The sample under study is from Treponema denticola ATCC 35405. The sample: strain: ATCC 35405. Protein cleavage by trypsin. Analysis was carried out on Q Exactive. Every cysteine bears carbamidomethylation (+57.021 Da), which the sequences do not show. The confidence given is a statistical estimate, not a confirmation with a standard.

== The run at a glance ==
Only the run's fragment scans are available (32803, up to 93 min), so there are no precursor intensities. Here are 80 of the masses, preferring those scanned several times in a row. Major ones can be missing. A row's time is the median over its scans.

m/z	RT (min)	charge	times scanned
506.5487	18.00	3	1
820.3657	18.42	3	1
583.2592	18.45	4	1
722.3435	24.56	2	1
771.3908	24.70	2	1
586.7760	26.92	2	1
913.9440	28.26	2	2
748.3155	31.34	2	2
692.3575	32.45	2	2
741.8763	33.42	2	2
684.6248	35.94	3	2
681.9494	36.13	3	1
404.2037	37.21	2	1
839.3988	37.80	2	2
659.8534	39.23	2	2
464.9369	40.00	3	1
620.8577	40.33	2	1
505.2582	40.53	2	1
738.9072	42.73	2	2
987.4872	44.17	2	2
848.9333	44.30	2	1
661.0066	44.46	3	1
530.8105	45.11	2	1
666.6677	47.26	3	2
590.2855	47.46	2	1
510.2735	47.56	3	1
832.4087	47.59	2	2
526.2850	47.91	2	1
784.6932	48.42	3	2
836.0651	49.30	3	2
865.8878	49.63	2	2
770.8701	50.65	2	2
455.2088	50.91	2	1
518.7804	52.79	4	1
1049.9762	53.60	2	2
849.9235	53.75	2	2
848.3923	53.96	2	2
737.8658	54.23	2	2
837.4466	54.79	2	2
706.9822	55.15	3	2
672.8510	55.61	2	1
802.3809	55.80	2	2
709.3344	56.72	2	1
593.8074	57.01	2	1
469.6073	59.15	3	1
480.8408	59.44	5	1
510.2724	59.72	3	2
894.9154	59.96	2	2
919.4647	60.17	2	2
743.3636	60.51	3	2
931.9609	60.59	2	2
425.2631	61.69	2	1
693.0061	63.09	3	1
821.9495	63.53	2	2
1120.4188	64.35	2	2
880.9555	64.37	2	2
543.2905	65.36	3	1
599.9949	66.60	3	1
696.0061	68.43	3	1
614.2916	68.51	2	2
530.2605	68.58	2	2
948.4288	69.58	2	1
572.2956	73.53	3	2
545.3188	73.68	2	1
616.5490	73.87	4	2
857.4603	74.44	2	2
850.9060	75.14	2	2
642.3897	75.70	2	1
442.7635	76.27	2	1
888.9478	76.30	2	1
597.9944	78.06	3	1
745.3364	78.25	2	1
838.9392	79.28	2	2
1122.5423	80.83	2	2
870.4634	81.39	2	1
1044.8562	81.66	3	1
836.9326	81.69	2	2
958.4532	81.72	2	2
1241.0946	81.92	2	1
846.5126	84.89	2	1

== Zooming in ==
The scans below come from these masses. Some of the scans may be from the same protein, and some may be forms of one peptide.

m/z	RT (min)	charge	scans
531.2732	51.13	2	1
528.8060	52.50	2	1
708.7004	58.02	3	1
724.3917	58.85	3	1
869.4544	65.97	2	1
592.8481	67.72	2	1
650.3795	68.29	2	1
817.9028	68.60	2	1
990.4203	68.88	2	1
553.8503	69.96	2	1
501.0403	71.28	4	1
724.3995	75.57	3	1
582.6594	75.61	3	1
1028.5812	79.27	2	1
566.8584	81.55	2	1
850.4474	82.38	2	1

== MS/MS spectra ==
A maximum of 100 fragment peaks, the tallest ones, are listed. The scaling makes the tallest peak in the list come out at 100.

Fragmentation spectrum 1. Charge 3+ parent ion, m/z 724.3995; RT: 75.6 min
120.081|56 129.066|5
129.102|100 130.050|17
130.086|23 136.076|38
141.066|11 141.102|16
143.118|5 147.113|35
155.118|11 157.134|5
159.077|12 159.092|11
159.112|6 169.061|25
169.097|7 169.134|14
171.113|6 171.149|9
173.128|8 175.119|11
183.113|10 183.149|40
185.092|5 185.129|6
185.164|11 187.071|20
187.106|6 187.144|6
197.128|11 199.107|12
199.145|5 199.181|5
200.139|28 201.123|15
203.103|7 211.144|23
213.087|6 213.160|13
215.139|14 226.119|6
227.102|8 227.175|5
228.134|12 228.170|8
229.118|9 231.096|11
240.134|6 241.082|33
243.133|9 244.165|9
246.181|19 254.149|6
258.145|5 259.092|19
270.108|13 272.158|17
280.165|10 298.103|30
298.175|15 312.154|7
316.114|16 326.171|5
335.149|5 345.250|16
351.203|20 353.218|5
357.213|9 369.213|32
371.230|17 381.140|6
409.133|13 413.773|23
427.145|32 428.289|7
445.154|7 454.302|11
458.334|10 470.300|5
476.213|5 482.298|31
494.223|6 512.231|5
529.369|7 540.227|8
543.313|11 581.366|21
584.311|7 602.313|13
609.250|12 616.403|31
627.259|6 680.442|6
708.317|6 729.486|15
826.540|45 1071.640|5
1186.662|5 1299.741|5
Proposed peptide: EGEEISVKLDSSAPLSAIVVK
Match probability: 0.99
Marked peaks: 129.102: y1-H2O, 826.540: y8, 147.113: y1, 427.145: b4-H2O, 369.213: int. SAPL, 482.298: int. PLSAI, 616.403: y6, 298.103: b3-H2O, 169.061: b2-H2O, 130.086: y1-NH3, 413.773: y8²⁺, 581.366: int. PLSAIV, 187.071: b2, 246.181: y2, 272.158: int. LSA, 371.230: int. SAIV, 345.250: y3, 316.114: b3, 298.175: int. PLS, 729.486: y7, 159.077: a2, 280.165: int. PLS-H2O, 458.334: y4, 357.213: int. KLD, 228.170: y2-H2O, 173.128: y3²⁺, 540.227: b5-H2O, 428.289: int. ISVK, 445.154: b4, 529.369: y5, 254.149: int. LSA-H2O, 627.259: b6-H2O, 1299.741: y13, 1186.662: y12, 1071.640: y11

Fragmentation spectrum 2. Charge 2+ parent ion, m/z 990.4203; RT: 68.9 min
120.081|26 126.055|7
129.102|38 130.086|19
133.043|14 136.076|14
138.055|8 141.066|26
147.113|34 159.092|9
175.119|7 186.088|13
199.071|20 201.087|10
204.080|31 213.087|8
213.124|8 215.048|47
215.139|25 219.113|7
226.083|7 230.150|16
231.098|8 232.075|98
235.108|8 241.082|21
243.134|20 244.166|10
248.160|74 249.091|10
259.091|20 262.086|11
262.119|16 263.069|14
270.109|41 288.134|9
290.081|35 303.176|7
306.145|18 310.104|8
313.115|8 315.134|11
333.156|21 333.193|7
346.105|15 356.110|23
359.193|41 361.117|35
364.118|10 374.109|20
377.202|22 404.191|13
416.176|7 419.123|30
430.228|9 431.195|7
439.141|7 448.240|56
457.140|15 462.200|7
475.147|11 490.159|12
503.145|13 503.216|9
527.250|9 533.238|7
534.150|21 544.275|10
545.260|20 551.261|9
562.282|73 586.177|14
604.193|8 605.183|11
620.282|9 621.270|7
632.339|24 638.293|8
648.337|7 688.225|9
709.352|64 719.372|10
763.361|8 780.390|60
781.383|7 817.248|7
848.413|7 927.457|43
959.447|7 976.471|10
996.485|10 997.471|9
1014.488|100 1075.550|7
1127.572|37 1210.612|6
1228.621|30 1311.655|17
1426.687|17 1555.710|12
Proposed peptide: ACEEDM(ox)TLSFAFNAETK
Match probability: 0.99
Marked peaks: 1014.488: y9, 232.075: b2, 248.160: y2, 562.282: y5, 709.352: y6, 780.390: y7, 448.240: y4, 927.457: y8, 359.193: y3-H2O, 129.102: y1-H2O, 1127.572: y10, 361.117: b3, 290.081: int. CE, 147.113: y1, 204.080: a2, 1228.621: y11, 419.123: int. CEE, 120.081: F immonium, 215.139: int. TL, 377.202: y3, 333.156: int. AFN, 241.082: int. EE-H2O, 534.150: int. CEED, 259.091: int. EE, 545.260: y5-NH3, 130.086: y1-NH3, 306.145: int. SFA, 1311.655: y12-CH4SO, 1426.687: y13-CH4SO, 230.150: y2-H2O, 262.119: int. FN, 346.105: int. DM(ox)T-H2O, 133.043: C(cam) immonium, 263.069: int. DM(ox), 404.191: int. AFNA, 186.088: int. NA, 490.159: b4, 262.086: int. CE-CO, 605.183: b5, 364.118: int. DM(ox)T, 544.275: y5-H2O, 996.485: y9-H2O, 201.087: int. AE, 249.091: int. M(ox)T, 688.225: b6-CH4SO, 430.228: y4-H2O, 288.134: int. SFA-H2O, 997.471: y9-NH3, 763.361: y7-NH3, 235.108: int. SF, 213.087: int. ET-H2O, 231.098: int. ET, 462.200: int. FNAE, 416.176: int. NAET, 219.113: int. FA, 1210.612: y11-H2O

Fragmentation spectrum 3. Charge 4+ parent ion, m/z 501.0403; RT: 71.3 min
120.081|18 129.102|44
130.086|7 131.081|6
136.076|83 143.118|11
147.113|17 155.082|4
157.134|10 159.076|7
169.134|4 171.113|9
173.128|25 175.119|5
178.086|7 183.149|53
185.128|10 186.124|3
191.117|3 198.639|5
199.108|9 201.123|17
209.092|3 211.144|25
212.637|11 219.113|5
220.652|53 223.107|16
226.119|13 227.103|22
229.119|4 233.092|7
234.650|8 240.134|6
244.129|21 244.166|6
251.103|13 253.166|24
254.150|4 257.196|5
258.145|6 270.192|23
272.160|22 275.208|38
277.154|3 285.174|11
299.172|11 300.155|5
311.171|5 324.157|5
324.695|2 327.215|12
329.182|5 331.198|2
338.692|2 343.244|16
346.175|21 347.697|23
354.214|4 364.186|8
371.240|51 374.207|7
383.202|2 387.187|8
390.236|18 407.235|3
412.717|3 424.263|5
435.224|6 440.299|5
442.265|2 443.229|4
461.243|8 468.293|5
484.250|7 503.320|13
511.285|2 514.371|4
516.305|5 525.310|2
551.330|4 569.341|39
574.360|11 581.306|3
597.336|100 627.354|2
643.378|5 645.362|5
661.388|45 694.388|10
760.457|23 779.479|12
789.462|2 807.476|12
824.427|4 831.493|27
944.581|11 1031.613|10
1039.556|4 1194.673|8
Proposed peptide: LRTPEPIYSLAVSAIDKK
Match probability: 0.99
Marked peaks: 597.336: b5, 136.076: Y immonium, 183.149: int. PI-CO, 371.240: b3, 661.388: y6, 129.102: y1-H2O, 569.341: a5, 275.208: y2, 831.493: y8, 173.128: int. SL-CO, 211.144: int. PI, 253.166: b2-NH3, 760.457: y7, 347.697: b6²⁺, 270.192: b2, 227.103: int. PE, 272.160: int. SLA, 346.175: int. IYS-H2O, 244.129: int. DK, 390.236: y3, 147.113: y1, 201.123: int. SL, 223.107: int. YS-CO, 343.244: a3, 503.320: y4, 251.103: int. YS, 779.479: a7, 807.476: b7, 143.118: int. AV-CO, 574.360: y5, 299.172: b5²⁺, 944.581: y9, 185.128: int. LA, 694.388: b6, 157.134: int. LA-CO, 1031.613: y10, 199.108: int. TP, 171.113: int. AV, 364.186: int. IYS, 234.650: b4²⁺, 387.187: int. SAID, 1194.673: y11, 461.243: int. PIYS, 130.086: y1-NH3, 233.092: int. YS-H2O, 159.076: int. SA, 484.250: int. RTPE, 374.207: int. PIY, 131.081: int. SA-CO, 240.134: int. AVS-H2O, 435.224: int. YSLA, 258.145: int. AVS, 257.196: y2-H2O, 643.378: y6-H2O, 645.362: int. PIYSLA, 468.293: b4, 329.182: int. AVSA, 440.299: a4, 324.157: int. PEP, 300.155: int. AID, 516.305: y10²⁺, 254.150: int. SLA-H2O, 1039.556: b9-H2O, 229.119: int. ID, 354.214: b3-NH3, 277.154: int. IY, 209.092: int. PE-H2O, 186.124: b3²⁺, 338.692: b6-H2O²⁺, 789.462: b7-H2O, 331.198: y6²⁺

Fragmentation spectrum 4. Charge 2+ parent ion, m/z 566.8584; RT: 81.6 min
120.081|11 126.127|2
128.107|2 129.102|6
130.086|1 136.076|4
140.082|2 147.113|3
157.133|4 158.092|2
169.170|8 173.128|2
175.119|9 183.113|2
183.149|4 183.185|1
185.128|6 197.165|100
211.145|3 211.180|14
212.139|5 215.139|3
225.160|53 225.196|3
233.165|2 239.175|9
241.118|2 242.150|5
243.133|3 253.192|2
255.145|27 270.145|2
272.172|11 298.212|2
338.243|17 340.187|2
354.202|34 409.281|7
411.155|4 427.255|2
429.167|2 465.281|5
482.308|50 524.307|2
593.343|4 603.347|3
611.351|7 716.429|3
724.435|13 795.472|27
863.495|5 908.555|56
Proposed peptide: (+26)-VVLAIEPLPR
Match probability: 0.85
Marked peaks: 197.165: a2, 908.555: y8, 225.160: b2, 482.308: y4, 255.145: y2-NH3, 795.472: y7, 338.243: b3, 724.435: y6, 272.172: y2, 175.119: y1, 611.351: y5, 409.281: b4, 185.128: int. LA, 465.281: y4-NH3, 593.343: y5-H2O, 183.149: int. PL-CO, 157.133: int. LA-CO, 243.133: int. IE, 211.145: int. PL, 215.139: int. IE-CO, 427.255: int. LAIE, 340.187: int. IEP, 298.212: int. LAI, 158.092: y1-NH3

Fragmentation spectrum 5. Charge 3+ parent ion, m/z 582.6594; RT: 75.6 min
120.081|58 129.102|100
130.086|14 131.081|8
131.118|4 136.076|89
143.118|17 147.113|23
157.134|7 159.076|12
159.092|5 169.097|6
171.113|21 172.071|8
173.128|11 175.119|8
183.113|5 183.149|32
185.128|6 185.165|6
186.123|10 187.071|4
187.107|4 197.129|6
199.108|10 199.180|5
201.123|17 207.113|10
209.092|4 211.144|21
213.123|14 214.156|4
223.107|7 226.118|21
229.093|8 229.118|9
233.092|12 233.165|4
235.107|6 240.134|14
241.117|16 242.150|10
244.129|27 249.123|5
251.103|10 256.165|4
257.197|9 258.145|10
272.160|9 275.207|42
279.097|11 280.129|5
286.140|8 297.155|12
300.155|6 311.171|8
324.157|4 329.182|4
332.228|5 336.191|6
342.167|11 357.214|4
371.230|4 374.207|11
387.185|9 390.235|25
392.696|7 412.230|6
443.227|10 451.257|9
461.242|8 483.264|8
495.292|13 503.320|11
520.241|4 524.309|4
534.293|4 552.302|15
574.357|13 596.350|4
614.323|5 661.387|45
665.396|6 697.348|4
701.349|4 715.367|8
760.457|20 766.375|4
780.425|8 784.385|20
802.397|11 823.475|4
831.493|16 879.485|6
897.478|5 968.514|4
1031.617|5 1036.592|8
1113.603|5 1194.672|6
Relative to scan 3, this peptide measures about 255.18 Da lighter. Shared peaks include scan 3's y3, y4, y5, y6, y7, y8, y10 and y11. Shifted by that mass: scan 3's b5 to 342.167 (b3 here), b7 to 552.302 (b5 here).
Proposed peptide: TPE(me)PIYSLAVSAIDKK
Match probability: 0.80
Marked peaks: 129.102: y1-H2O, 136.076: Y immonium, 661.387: y6, 275.207: y2, 390.235: y3, 147.113: y1, 171.113: a2, 784.385: b7-H2O, 760.457: y7, 831.493: y8, 552.302: b5, 130.086: y1-NH3, 240.134: int. AVS-H2O, 574.357: y5, 374.207: int. PIY, 342.167: b3, 503.320: y4, 802.397: b7, 258.145: int. AVS, 199.108: b2, 451.257: int. PE(me)PI, 387.185: int. SAID, 257.197: y2-H2O, 272.160: int. SLA, 715.367: b6, 461.242: int. PIYS, 300.155: int. AID, 1194.672: y11, 897.478: b8-H2O, 1031.617: y10, 614.323: int. PE(me)PIY, 357.214: int. IDK, 187.107: y3-NH3²⁺, 701.349: int. PE(me)PIYS, 324.157: b3-H2O, 329.182: int. AVSA, 371.230: int. SLAV, 968.514: b9-H2O, 534.293: b5-H2O, 524.309: a5

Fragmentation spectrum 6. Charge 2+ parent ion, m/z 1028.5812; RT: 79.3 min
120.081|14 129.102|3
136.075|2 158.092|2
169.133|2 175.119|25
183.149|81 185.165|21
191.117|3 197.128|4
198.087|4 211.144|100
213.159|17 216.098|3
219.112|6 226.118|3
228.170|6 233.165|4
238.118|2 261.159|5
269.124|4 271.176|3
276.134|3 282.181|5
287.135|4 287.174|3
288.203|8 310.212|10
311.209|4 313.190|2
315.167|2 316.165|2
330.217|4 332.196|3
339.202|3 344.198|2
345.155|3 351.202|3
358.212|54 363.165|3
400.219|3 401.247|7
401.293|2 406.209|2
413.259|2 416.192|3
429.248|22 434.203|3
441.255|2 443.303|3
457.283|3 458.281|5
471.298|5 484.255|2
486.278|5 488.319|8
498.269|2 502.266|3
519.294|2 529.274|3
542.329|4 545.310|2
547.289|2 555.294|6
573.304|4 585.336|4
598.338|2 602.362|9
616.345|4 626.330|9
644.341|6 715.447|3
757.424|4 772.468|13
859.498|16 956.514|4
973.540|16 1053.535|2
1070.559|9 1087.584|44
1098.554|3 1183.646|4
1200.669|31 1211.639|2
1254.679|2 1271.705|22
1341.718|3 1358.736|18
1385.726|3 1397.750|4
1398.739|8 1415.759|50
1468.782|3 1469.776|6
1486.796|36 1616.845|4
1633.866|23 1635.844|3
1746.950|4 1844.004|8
Proposed peptide: IVPLFAGSAINNSGLNSLLR
Match probability: 0.99
Marked peaks: 211.144: int. PL, 183.149: int. PL-CO, 358.212: int. PLF, 1415.759: y14, 1087.584: y10, 1486.796: y15, 1200.669: y11, 175.119: y1, 1633.866: y16, 429.248: int. PLFA, 1271.705: y12, 185.165: a2, 1358.736: y13, 213.159: b2, 973.540: y9, 859.498: y8, 120.081: F immonium, 772.468: y7, 310.212: b3, 602.362: y5, 1070.559: y10-NH3, 1844.004: y18, 488.319: y4, 288.203: y2, 1398.739: y14-NH3, 219.112: int. FA, 1469.776: y15-NH3, 261.159: int. LF, 573.304: int. PLFAGS, 956.514: y9-NH3, 233.165: int. LF-CO, 585.336: y5-NH3, 1746.950: y17, 198.087: int. AGS-H2O, 1616.845: y16-NH3, 287.135: int. AGSA, 1397.750: y14-H2O, 1183.646: y11-NH3, 197.128: int. VP, 216.098: int. AGS, 715.447: y6, 191.117: int. FA-CO, 276.134: int. FAG, 1341.718: b14, 332.196: int. LFA, 1468.782: y15-H2O, 457.283: int. VPLF, 363.165: int. FAGS, 271.176: y2-NH3, 1254.679: y12-NH3, 158.092: y1-NH3, 315.167: int. LNS, 169.133: int. VP-CO

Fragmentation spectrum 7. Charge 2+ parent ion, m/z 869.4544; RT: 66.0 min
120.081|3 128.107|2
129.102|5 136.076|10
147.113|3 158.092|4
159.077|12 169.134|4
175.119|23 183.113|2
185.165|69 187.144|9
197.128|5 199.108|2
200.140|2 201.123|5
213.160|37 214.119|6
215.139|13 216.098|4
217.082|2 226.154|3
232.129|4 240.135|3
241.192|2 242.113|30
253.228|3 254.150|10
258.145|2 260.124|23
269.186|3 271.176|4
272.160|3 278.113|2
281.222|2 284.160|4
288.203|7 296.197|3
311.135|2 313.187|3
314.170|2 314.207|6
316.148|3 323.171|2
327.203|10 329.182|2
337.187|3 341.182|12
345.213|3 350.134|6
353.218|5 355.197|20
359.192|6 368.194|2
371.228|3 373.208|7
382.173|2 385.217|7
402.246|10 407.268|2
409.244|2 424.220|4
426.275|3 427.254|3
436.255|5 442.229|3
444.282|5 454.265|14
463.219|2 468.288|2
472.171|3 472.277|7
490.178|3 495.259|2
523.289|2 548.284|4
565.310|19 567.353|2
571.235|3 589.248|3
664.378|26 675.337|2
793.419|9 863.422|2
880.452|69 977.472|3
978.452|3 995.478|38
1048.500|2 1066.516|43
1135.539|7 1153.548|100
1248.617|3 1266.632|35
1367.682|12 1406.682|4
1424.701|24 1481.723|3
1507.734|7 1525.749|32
Proposed peptide: VITGTLSADSEVYNLR
Match probability: 0.99
Marked peaks: 1153.548: y10, 880.452: y7, 185.165: a2, 1066.516: y9, 995.478: y8, 213.160: b2, 1266.632: y11, 1525.749: y14, 242.113: int. TGT-H2O, 664.378: y5, 1424.701: y13, 260.124: int. TGT, 175.119: y1, 565.310: y4, 454.265: b5-H2O, 215.139: int. IT, 159.077: int. TG, 1367.682: y12, 402.246: y3, 136.076: Y immonium, 254.150: int. ITG-H2O, 187.144: int. IT-CO, 793.419: y6, 1507.734: y14-H2O, 373.208: int. ITGT, 288.203: y2, 1135.539: y10-H2O, 472.277: b5, 385.217: y3-NH3, 314.207: b3, 359.192: int. GTLS, 353.218: b4-H2O, 201.123: int. LS, 444.282: a5, 197.128: int. IT-H2O, 271.176: y2-NH3, 548.284: y4-NH3, 158.092: y1-NH3, 1406.682: y13-H2O, 272.160: int. ITG, 371.228: b4, 296.197: b3-H2O, 978.452: y8-NH3, 1248.617: y11-H2O, 977.472: y8-H2O, 316.148: int. SEV, 183.113: int. LS-H2O, 567.353: b6-H2O, 278.113: int. YN, 675.337: y12-H2O²⁺, 863.422: y7-NH3, 217.082: int. SE, 1048.500: y9-H2O

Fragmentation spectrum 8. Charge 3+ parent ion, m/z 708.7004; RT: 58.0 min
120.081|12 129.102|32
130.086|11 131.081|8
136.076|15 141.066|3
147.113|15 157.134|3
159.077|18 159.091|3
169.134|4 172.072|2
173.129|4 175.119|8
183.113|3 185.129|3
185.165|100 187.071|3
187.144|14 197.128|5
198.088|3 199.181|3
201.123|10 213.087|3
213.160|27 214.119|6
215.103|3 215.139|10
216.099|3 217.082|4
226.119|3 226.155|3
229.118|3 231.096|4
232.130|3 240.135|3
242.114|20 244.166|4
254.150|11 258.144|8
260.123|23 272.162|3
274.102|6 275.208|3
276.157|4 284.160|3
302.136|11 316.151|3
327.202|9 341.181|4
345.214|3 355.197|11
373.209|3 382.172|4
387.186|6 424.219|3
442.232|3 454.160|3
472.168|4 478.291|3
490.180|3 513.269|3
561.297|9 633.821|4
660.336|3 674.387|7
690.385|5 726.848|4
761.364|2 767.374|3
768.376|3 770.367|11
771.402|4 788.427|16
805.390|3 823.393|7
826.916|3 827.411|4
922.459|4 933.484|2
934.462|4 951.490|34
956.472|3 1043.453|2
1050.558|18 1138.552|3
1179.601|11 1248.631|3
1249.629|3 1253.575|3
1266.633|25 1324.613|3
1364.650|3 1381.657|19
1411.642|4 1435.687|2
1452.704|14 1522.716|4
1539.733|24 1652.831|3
Compared with scan 7, this peptide measures about 386.19 Da heavier. Recurring here: scan 7's b2. Shifted by that mass: scan 7's y1 to 561.297 (y4 here), y2 to 674.387 (y5 here), y3 to 788.427 (y6 here), y4 to 951.490 (y7 here), y5 to 1050.558 (y8 here).
Proposed peptide: VITGTLSADSEVYNLREEK
Match probability: 0.99
Marked peaks: 185.165: a2, 951.490: y7, 129.102: y1-H2O, 213.160: b2, 1266.633: y10, 1539.733: y13, 260.123: int. TGT, 242.114: int. TGT-H2O, 1381.657: y11, 159.077: int. TG, 1050.558: y8, 788.427: y6, 136.076: Y immonium, 147.113: y1, 1452.704: y12, 187.144: int. IT-CO, 254.150: int. ITG-H2O, 1179.601: y9, 770.367: y13²⁺, 130.086: y1-NH3, 215.139: int. IT, 201.123: int. LS, 561.297: y4, 131.081: int. TG-CO, 258.144: y2-H2O, 674.387: y5, 387.186: y3-H2O, 274.102: int. SAD, 197.128: int. IT-H2O, 934.462: y7-NH3, 771.402: y6-NH3, 217.082: int. SE, 276.157: y2, 827.411: y14²⁺ iso1, 726.848: y12²⁺, 173.129: int. LS-CO, 633.821: y10²⁺, 1522.716: y13-NH3, 183.113: int. LS-H2O, 316.151: int. SEV, 187.071: int. AD, 826.916: y14²⁺, 141.066: int. TG-H2O, 272.162: int. ITG, 1249.629: y10-H2O iso1, 956.472: y17²⁺, 1364.650: y11-NH3, 373.209: int. ITGT, 1652.831: y14, 229.118: int. EV, 1248.631: y10-H2O, 933.484: y7-H2O, 761.364: y13-H2O²⁺, 1435.687: y12-NH3

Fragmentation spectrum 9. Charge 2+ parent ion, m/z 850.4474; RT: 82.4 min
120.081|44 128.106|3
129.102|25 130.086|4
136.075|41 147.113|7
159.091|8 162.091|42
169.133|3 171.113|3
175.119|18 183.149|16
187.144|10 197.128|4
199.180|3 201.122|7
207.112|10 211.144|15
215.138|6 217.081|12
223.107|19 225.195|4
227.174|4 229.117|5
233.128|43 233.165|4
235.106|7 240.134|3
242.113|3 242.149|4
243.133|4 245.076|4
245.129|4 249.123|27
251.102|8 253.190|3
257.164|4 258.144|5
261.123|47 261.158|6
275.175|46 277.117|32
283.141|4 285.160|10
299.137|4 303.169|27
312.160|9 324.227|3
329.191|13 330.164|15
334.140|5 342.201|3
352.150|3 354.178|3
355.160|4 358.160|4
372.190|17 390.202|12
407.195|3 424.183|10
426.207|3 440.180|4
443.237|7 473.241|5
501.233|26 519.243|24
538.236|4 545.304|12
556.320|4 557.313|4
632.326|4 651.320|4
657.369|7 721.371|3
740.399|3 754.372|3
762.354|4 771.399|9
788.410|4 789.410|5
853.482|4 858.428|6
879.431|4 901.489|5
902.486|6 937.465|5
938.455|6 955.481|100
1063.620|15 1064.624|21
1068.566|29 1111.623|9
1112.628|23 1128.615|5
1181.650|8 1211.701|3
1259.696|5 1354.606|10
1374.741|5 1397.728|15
Proposed peptide: (ac)-FISEILPSPEGALER
Match probability: 0.85
Marked peaks: 955.481: y9, 275.175: a2, 120.081: F immonium, 162.091: a1, 1068.566: y10, 303.169: b2, 501.233: b4-H2O, 519.243: b4, 175.119: y1, 372.190: b3-H2O, 183.149: int. LP-CO, 211.144: int. LP, 1397.728: y13, 330.164: int. ISE, 217.081: int. SE, 545.304: y5, 390.202: b3, 285.160: b2-H2O, 771.399: y7, 1181.650: y11, 201.122: int. IS, 858.428: y8, 215.138: int. EI-CO, 938.455: y9-NH3, 937.465: y9-H2O, 242.149: int. GAL, 227.174: int. IL, 355.160: int. PEGA, 632.326: b5, 243.133: int. EI, 754.372: y7-NH3, 199.180: int. IL-CO, 324.227: int. ILP

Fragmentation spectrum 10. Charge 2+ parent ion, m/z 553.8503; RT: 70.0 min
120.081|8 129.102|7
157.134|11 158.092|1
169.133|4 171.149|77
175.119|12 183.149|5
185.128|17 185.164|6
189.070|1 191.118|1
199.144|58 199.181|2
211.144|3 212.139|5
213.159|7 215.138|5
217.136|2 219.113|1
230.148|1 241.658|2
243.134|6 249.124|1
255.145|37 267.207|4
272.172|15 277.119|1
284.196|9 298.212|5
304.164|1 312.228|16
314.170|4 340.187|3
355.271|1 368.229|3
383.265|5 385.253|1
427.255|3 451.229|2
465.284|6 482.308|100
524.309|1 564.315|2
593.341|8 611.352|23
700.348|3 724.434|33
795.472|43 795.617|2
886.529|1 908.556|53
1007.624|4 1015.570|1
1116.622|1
Relative to scan 4, the neutral mass is about 26.02 Da lighter. Shared peaks include that scan's y1, y2, y4, y5, y6, y7 and y8. Moved by the same mass: scan 4's b2 to 199.144, b3 to 312.228, b4 to 383.265.
Proposed peptide: VVLAIEPLPR
Match probability: 0.99
Marked peaks: 482.308: y4, 171.149: a2, 199.144: b2, 908.556: y8, 795.472: y7, 255.145: y2-NH3, 724.434: y6, 611.352: y5, 185.128: int. LA, 312.228: b3, 272.172: y2, 175.119: y1, 157.134: int. LA-CO, 284.196: int. VLA, 593.341: y5-H2O, 213.159: int. VL, 465.284: y4-NH3, 243.134: int. IE, 185.164: int. VL-CO, 183.149: int. PL-CO, 298.212: int. LAI, 215.138: int. IE-CO, 383.265: b4, 314.170: int. AIE, 1007.624: y9, 211.144: int. PL, 427.255: int. LAIE, 340.187: int. IEP, 368.229: y3-NH3, 385.253: y3, 158.092: y1-NH3, 355.271: a4

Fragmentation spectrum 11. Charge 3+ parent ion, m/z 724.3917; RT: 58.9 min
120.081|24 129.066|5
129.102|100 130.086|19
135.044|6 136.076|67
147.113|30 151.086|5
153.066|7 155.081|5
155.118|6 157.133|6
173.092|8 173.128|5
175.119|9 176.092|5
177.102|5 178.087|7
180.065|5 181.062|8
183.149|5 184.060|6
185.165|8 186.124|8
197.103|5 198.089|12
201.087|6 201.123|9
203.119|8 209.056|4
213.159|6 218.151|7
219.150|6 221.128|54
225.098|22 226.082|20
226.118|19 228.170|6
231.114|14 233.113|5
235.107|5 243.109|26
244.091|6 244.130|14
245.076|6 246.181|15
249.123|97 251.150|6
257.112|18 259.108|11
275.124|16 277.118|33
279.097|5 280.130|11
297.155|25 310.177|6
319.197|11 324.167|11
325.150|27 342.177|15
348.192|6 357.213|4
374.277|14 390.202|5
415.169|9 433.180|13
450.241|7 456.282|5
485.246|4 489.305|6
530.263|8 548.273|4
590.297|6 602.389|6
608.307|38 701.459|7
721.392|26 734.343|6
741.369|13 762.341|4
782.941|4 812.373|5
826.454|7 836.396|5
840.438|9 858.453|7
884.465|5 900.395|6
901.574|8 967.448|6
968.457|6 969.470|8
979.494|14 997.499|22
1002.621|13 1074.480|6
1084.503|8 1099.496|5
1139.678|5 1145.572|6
Proposed peptide: QNVLSGM(ox)GDLHTSIVLDKVK as its M+1 isotope
Match probability: 0.99
Marked peaks: 129.102: y1-H2O, 147.113: y1, 325.150: b3-NH3, 243.109: b2, 225.098: b2-H2O, 226.082: b2-NH3, 130.086: y1-NH3, 246.181: y2, 342.177: b3, 374.277: y3, 1002.621: y9, 324.167: b3-H2O, 901.574: y8, 826.454: y16-CH4SO²⁺, 858.453: y16²⁺, 701.459: y6, 489.305: y4, 900.395: b9-H2O, 228.170: y2-H2O, 602.389: y5, 456.282: int. VLDK, 1139.678: y10, 357.213: int. LDK

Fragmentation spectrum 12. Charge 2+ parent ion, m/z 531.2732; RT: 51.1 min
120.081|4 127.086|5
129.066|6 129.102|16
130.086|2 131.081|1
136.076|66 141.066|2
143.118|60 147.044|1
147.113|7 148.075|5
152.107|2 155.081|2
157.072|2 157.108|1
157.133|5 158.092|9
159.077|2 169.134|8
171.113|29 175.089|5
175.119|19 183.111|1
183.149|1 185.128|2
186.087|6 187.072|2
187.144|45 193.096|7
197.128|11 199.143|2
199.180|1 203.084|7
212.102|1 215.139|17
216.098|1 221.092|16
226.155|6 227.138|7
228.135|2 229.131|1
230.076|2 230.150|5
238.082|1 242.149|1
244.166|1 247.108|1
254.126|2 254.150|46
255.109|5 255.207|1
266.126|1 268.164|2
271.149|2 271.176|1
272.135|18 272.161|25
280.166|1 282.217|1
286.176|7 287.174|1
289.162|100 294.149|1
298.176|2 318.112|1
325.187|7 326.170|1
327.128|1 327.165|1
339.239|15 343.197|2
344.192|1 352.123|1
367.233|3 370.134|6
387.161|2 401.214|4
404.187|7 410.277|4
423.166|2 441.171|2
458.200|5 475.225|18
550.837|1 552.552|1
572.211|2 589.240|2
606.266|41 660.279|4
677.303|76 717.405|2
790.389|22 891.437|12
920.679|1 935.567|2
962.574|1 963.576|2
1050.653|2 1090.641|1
Proposed peptide: GLTLAMADNR
Match probability: 0.99
Marked peaks: 289.162: y2, 677.303: y6, 143.118: a2, 254.150: b3-H2O, 187.144: int. LT-CO, 606.266: y5, 171.113: b2, 272.161: b3, 790.389: y7, 175.119: y1, 475.225: y4, 272.135: y2-NH3, 215.139: int. LT, 891.437: y8, 197.128: int. LT-H2O, 158.092: y1-NH3, 404.187: y3, 203.084: int. AM, 286.176: int. TLA, 458.200: y4-NH3, 175.089: int. AM-CO, 157.133: int. LA-CO, 660.279: y6-NH3, 367.233: b4-H2O, 159.077: int. AD-CO, 185.128: int. LA, 387.161: y3-NH3, 187.072: int. AD, 271.149: y2-H2O, 589.240: y5-NH3, 230.076: int. DN, 268.164: int. TLA-H2O, 318.112: int. MAD, 157.108: y1-H2O, 244.166: a3

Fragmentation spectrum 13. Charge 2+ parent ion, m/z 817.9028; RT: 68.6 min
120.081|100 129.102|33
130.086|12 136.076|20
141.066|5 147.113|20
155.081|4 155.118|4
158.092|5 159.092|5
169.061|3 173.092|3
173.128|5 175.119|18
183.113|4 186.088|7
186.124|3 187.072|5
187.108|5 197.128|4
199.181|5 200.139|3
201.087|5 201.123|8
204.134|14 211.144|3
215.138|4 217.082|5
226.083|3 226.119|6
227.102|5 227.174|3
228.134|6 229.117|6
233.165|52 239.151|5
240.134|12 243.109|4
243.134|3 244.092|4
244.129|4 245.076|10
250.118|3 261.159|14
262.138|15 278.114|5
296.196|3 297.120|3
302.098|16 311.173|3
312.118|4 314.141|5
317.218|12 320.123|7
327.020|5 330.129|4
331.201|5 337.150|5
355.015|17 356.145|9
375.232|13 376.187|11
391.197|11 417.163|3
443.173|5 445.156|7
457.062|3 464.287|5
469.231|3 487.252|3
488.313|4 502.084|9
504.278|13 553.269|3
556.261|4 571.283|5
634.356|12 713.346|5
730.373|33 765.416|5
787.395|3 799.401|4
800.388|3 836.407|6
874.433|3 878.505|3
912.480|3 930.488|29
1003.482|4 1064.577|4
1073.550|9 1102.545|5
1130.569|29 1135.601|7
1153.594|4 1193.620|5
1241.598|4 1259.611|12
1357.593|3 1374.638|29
Proposed peptide: FIDEGE(me)LSPEEISR
Match probability: 0.90
Marked peaks: 120.081: F immonium, 233.165: a2, 730.373: y6, 1374.638: y12, 930.488: y8, 1130.569: y10, 175.119: y1, 302.098: int. DEG, 261.159: b2, 504.278: y4, 375.232: y3, 1259.611: y11, 376.187: b3, 245.076: int. DE, 356.145: int. PEE, 1073.550: y9, 201.123: int. LS, 445.156: int. DEGE(me), 229.117: int. ID, 227.102: int. PE, 187.072: int. EG, 201.087: int. GE(me), 173.128: int. LS-CO, 158.092: y1-NH3, 217.082: int. DE-CO, 713.346: y6-NH3, 1241.598: y11-H2O, 312.118: int. EGE(me)-H2O, 556.261: int. PEEIS, 799.401: y7-H2O, 330.129: int. EGE(me), 183.113: int. LS-H2O, 215.138: int. EI-CO, 169.061: int. EG-H2O, 469.231: int. PEEI, 243.134: int. EI, 173.092: int. GE(me)-CO, 800.388: b7-H2O, 912.480: y8-H2O, 487.252: y4-NH3

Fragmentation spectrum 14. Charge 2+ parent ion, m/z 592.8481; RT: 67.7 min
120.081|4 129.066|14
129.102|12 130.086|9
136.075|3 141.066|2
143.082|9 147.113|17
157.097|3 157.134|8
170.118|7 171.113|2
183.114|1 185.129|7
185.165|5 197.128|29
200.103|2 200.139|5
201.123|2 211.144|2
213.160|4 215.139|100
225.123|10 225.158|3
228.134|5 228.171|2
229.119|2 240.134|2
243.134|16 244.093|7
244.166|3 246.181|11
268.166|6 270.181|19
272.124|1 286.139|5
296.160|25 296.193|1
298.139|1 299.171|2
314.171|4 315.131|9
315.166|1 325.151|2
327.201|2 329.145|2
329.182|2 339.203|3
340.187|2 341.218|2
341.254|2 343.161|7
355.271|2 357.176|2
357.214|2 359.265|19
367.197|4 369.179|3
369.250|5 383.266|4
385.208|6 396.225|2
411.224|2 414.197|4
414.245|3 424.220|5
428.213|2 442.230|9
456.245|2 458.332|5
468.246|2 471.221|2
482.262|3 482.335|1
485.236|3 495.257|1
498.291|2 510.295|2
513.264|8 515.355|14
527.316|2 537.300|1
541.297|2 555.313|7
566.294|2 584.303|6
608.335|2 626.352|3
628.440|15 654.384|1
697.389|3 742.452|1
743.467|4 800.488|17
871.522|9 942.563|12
Proposed peptide: EIAAGDIGVLVK
Match probability: 0.99
Marked peaks: 215.139: a2, 296.160: b3-H2O, 359.265: y3, 270.181: int. IGV, 147.113: y1, 800.488: y8, 243.134: b2, 628.440: y6, 515.355: y5, 129.066: int. AG, 942.563: y10, 129.102: y1-H2O, 246.181: y2, 225.123: b2-H2O, 130.086: y1-NH3, 315.131: int. AAGD, 442.230: b5, 143.082: int. AA, 871.522: y9, 157.134: int. IA-CO, 185.129: int. IA, 244.093: int. AGD, 343.161: int. GDIG, 385.208: b4, 185.165: int. VL-CO, 286.139: int. GDI, 458.332: y4, 369.250: int. GVLV, 424.220: b5-H2O, 314.171: b3, 213.160: int. VL, 743.467: y7, 367.197: b4-H2O, 383.266: int. IGVL, 157.097: int. GV, 201.123: int. DI-CO, 357.214: a4, 341.254: y3-H2O, 171.113: int. IG, 200.103: int. AAG, 357.176: int. AGDI, 228.171: y2-H2O, 229.119: int. DI

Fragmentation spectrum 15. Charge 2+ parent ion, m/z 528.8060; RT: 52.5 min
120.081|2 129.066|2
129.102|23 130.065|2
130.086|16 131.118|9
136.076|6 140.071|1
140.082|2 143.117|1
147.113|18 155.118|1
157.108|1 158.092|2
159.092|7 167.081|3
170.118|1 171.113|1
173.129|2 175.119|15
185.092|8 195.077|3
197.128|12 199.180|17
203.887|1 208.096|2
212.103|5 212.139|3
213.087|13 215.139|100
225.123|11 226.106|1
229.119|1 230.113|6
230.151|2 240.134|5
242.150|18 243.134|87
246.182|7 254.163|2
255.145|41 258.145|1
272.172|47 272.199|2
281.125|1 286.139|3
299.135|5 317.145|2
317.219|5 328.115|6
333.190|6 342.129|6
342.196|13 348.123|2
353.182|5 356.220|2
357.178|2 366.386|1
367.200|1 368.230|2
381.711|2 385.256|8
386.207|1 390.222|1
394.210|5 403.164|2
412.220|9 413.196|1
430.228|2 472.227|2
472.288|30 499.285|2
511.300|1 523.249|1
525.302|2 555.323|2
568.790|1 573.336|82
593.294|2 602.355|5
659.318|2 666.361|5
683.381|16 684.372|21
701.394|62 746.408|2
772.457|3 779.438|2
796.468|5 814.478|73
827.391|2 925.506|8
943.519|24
Proposed peptide: IEIQTSIPR
Match probability: 0.99
Marked peaks: 215.139: a2, 243.134: b2, 573.336: y5, 814.478: y7, 701.394: y6, 272.172: y2, 255.145: y2-NH3, 472.288: y4, 943.519: y8, 684.372: y6-NH3, 242.150: int. IQ, 683.381: y6-H2O, 175.119: y1, 342.196: y6-H2O²⁺, 225.123: b2-H2O, 385.256: y3, 925.506: y8-H2O, 230.113: int. QT, 796.468: y7-H2O, 299.135: int. QTS-H2O, 212.103: int. QT-H2O, 158.092: y1-NH3, 356.220: b3, 555.323: y5-H2O, 317.145: int. QTS, 430.228: int. IQTS, 254.163: y2-H2O, 368.230: y3-NH3, 157.108: y1-H2O

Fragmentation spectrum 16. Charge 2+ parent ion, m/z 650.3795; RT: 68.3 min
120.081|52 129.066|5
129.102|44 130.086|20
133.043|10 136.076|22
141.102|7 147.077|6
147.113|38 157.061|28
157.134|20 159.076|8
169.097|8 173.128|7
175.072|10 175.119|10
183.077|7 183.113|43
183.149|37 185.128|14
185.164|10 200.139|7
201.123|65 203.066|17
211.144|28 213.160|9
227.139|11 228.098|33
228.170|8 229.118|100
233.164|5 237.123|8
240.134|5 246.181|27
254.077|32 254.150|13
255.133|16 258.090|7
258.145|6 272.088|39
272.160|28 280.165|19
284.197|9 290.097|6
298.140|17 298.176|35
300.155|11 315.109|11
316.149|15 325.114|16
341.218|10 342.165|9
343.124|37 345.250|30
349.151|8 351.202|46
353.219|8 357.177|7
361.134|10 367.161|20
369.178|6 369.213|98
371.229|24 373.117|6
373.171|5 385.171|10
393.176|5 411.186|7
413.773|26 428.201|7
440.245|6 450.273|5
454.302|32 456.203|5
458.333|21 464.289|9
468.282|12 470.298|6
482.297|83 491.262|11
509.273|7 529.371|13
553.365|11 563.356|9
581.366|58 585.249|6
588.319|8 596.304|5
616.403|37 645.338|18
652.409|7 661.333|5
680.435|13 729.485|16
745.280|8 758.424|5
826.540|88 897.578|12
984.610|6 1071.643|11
Compared with scan 1, the neutral mass is about 871.43 Da lighter. Shared peaks include scan 1's y3, y4, y5, y6, y7, y8, y8²⁺ and y11.
Proposed peptide: LDSSAPLSAIVVK
Match probability: 0.99
Marked peaks: 229.118: b2, 369.213: int. SAPL, 826.540: y8, 482.297: int. PLSAI, 201.123: a2, 581.366: int. PLSAIV, 129.102: y1-H2O, 272.088: int. DSS-H2O, 147.113: y1, 616.403: y6, 298.176: int. PLS, 345.250: y3, 272.160: int. LSA, 246.181: y2, 413.773: y8²⁺, 371.229: int. SAIV, 458.333: y4, 130.086: y1-NH3, 280.165: int. PLS-H2O, 298.140: b3-H2O, 729.485: y7, 316.149: b3, 254.150: int. LSA-H2O, 529.371: y5, 897.578: y9, 1071.643: y11, 361.134: int. DSSA, 385.171: b4-H2O, 284.197: int. AIV, 228.170: y2-H2O, 984.610: y10, 290.097: int. DSS

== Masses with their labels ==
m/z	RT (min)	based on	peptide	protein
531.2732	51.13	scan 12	GLTLAMADNR	Elongation factor G (Q73P52)
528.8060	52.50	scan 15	IEIQTSIPR	Elongation factor G (Q73P52)
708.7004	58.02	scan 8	VITGTLSADSEVYNLREEK	Elongation factor G (Q73P52)
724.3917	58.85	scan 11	QNVLSGM(ox)GDLHTSIVLDKVK as its M+1 isotope	Elongation factor G (Q73P52)
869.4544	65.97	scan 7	VITGTLSADSEVYNLR	Elongation factor G (Q73P52)
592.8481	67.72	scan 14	EIAAGDIGVLVK	Elongation factor G (Q73P52)
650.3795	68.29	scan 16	LDSSAPLSAIVVK	Elongation factor G (Q73P52)
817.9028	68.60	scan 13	FIDEGE(me)LSPEEISR	Elongation factor G (Q73P52)
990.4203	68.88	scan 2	ACEEDM(ox)TLSFAFNAETK	Elongation factor G (Q73P52)
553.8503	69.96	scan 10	VVLAIEPLPR	Elongation factor G (Q73P52)
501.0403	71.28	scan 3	LRTPEPIYSLAVSAIDKK	Elongation factor G (Q73P52)
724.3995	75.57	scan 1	EGEEISVKLDSSAPLSAIVVK	Elongation factor G (Q73P52)
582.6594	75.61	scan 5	TPE(me)PIYSLAVSAIDKK (uncertain)	Elongation factor G (Q73P52), if the peptide is right
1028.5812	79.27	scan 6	IVPLFAGSAINNSGLNSLLR	Elongation factor G (Q73P52)
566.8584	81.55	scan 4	(+26)-VVLAIEPLPR	Elongation factor G (Q73P52)
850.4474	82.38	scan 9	(ac)-FISEILPSPEGALER	Elongation factor G (Q73P52)

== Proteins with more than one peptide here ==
- Scans 1, 2, 3, 4, 6, 7, 8, 9, 10, 11, 12, 13, 14, 15 and 16: 14 peptides of Elongation factor G (TDE_0947, Q73P52). These scans cover residues 224-282, 287-307, 322-340, 360-371, 393-410, 422-458, 463-471 and 501-510 of its 692 residues. Scan 5 may belong here too.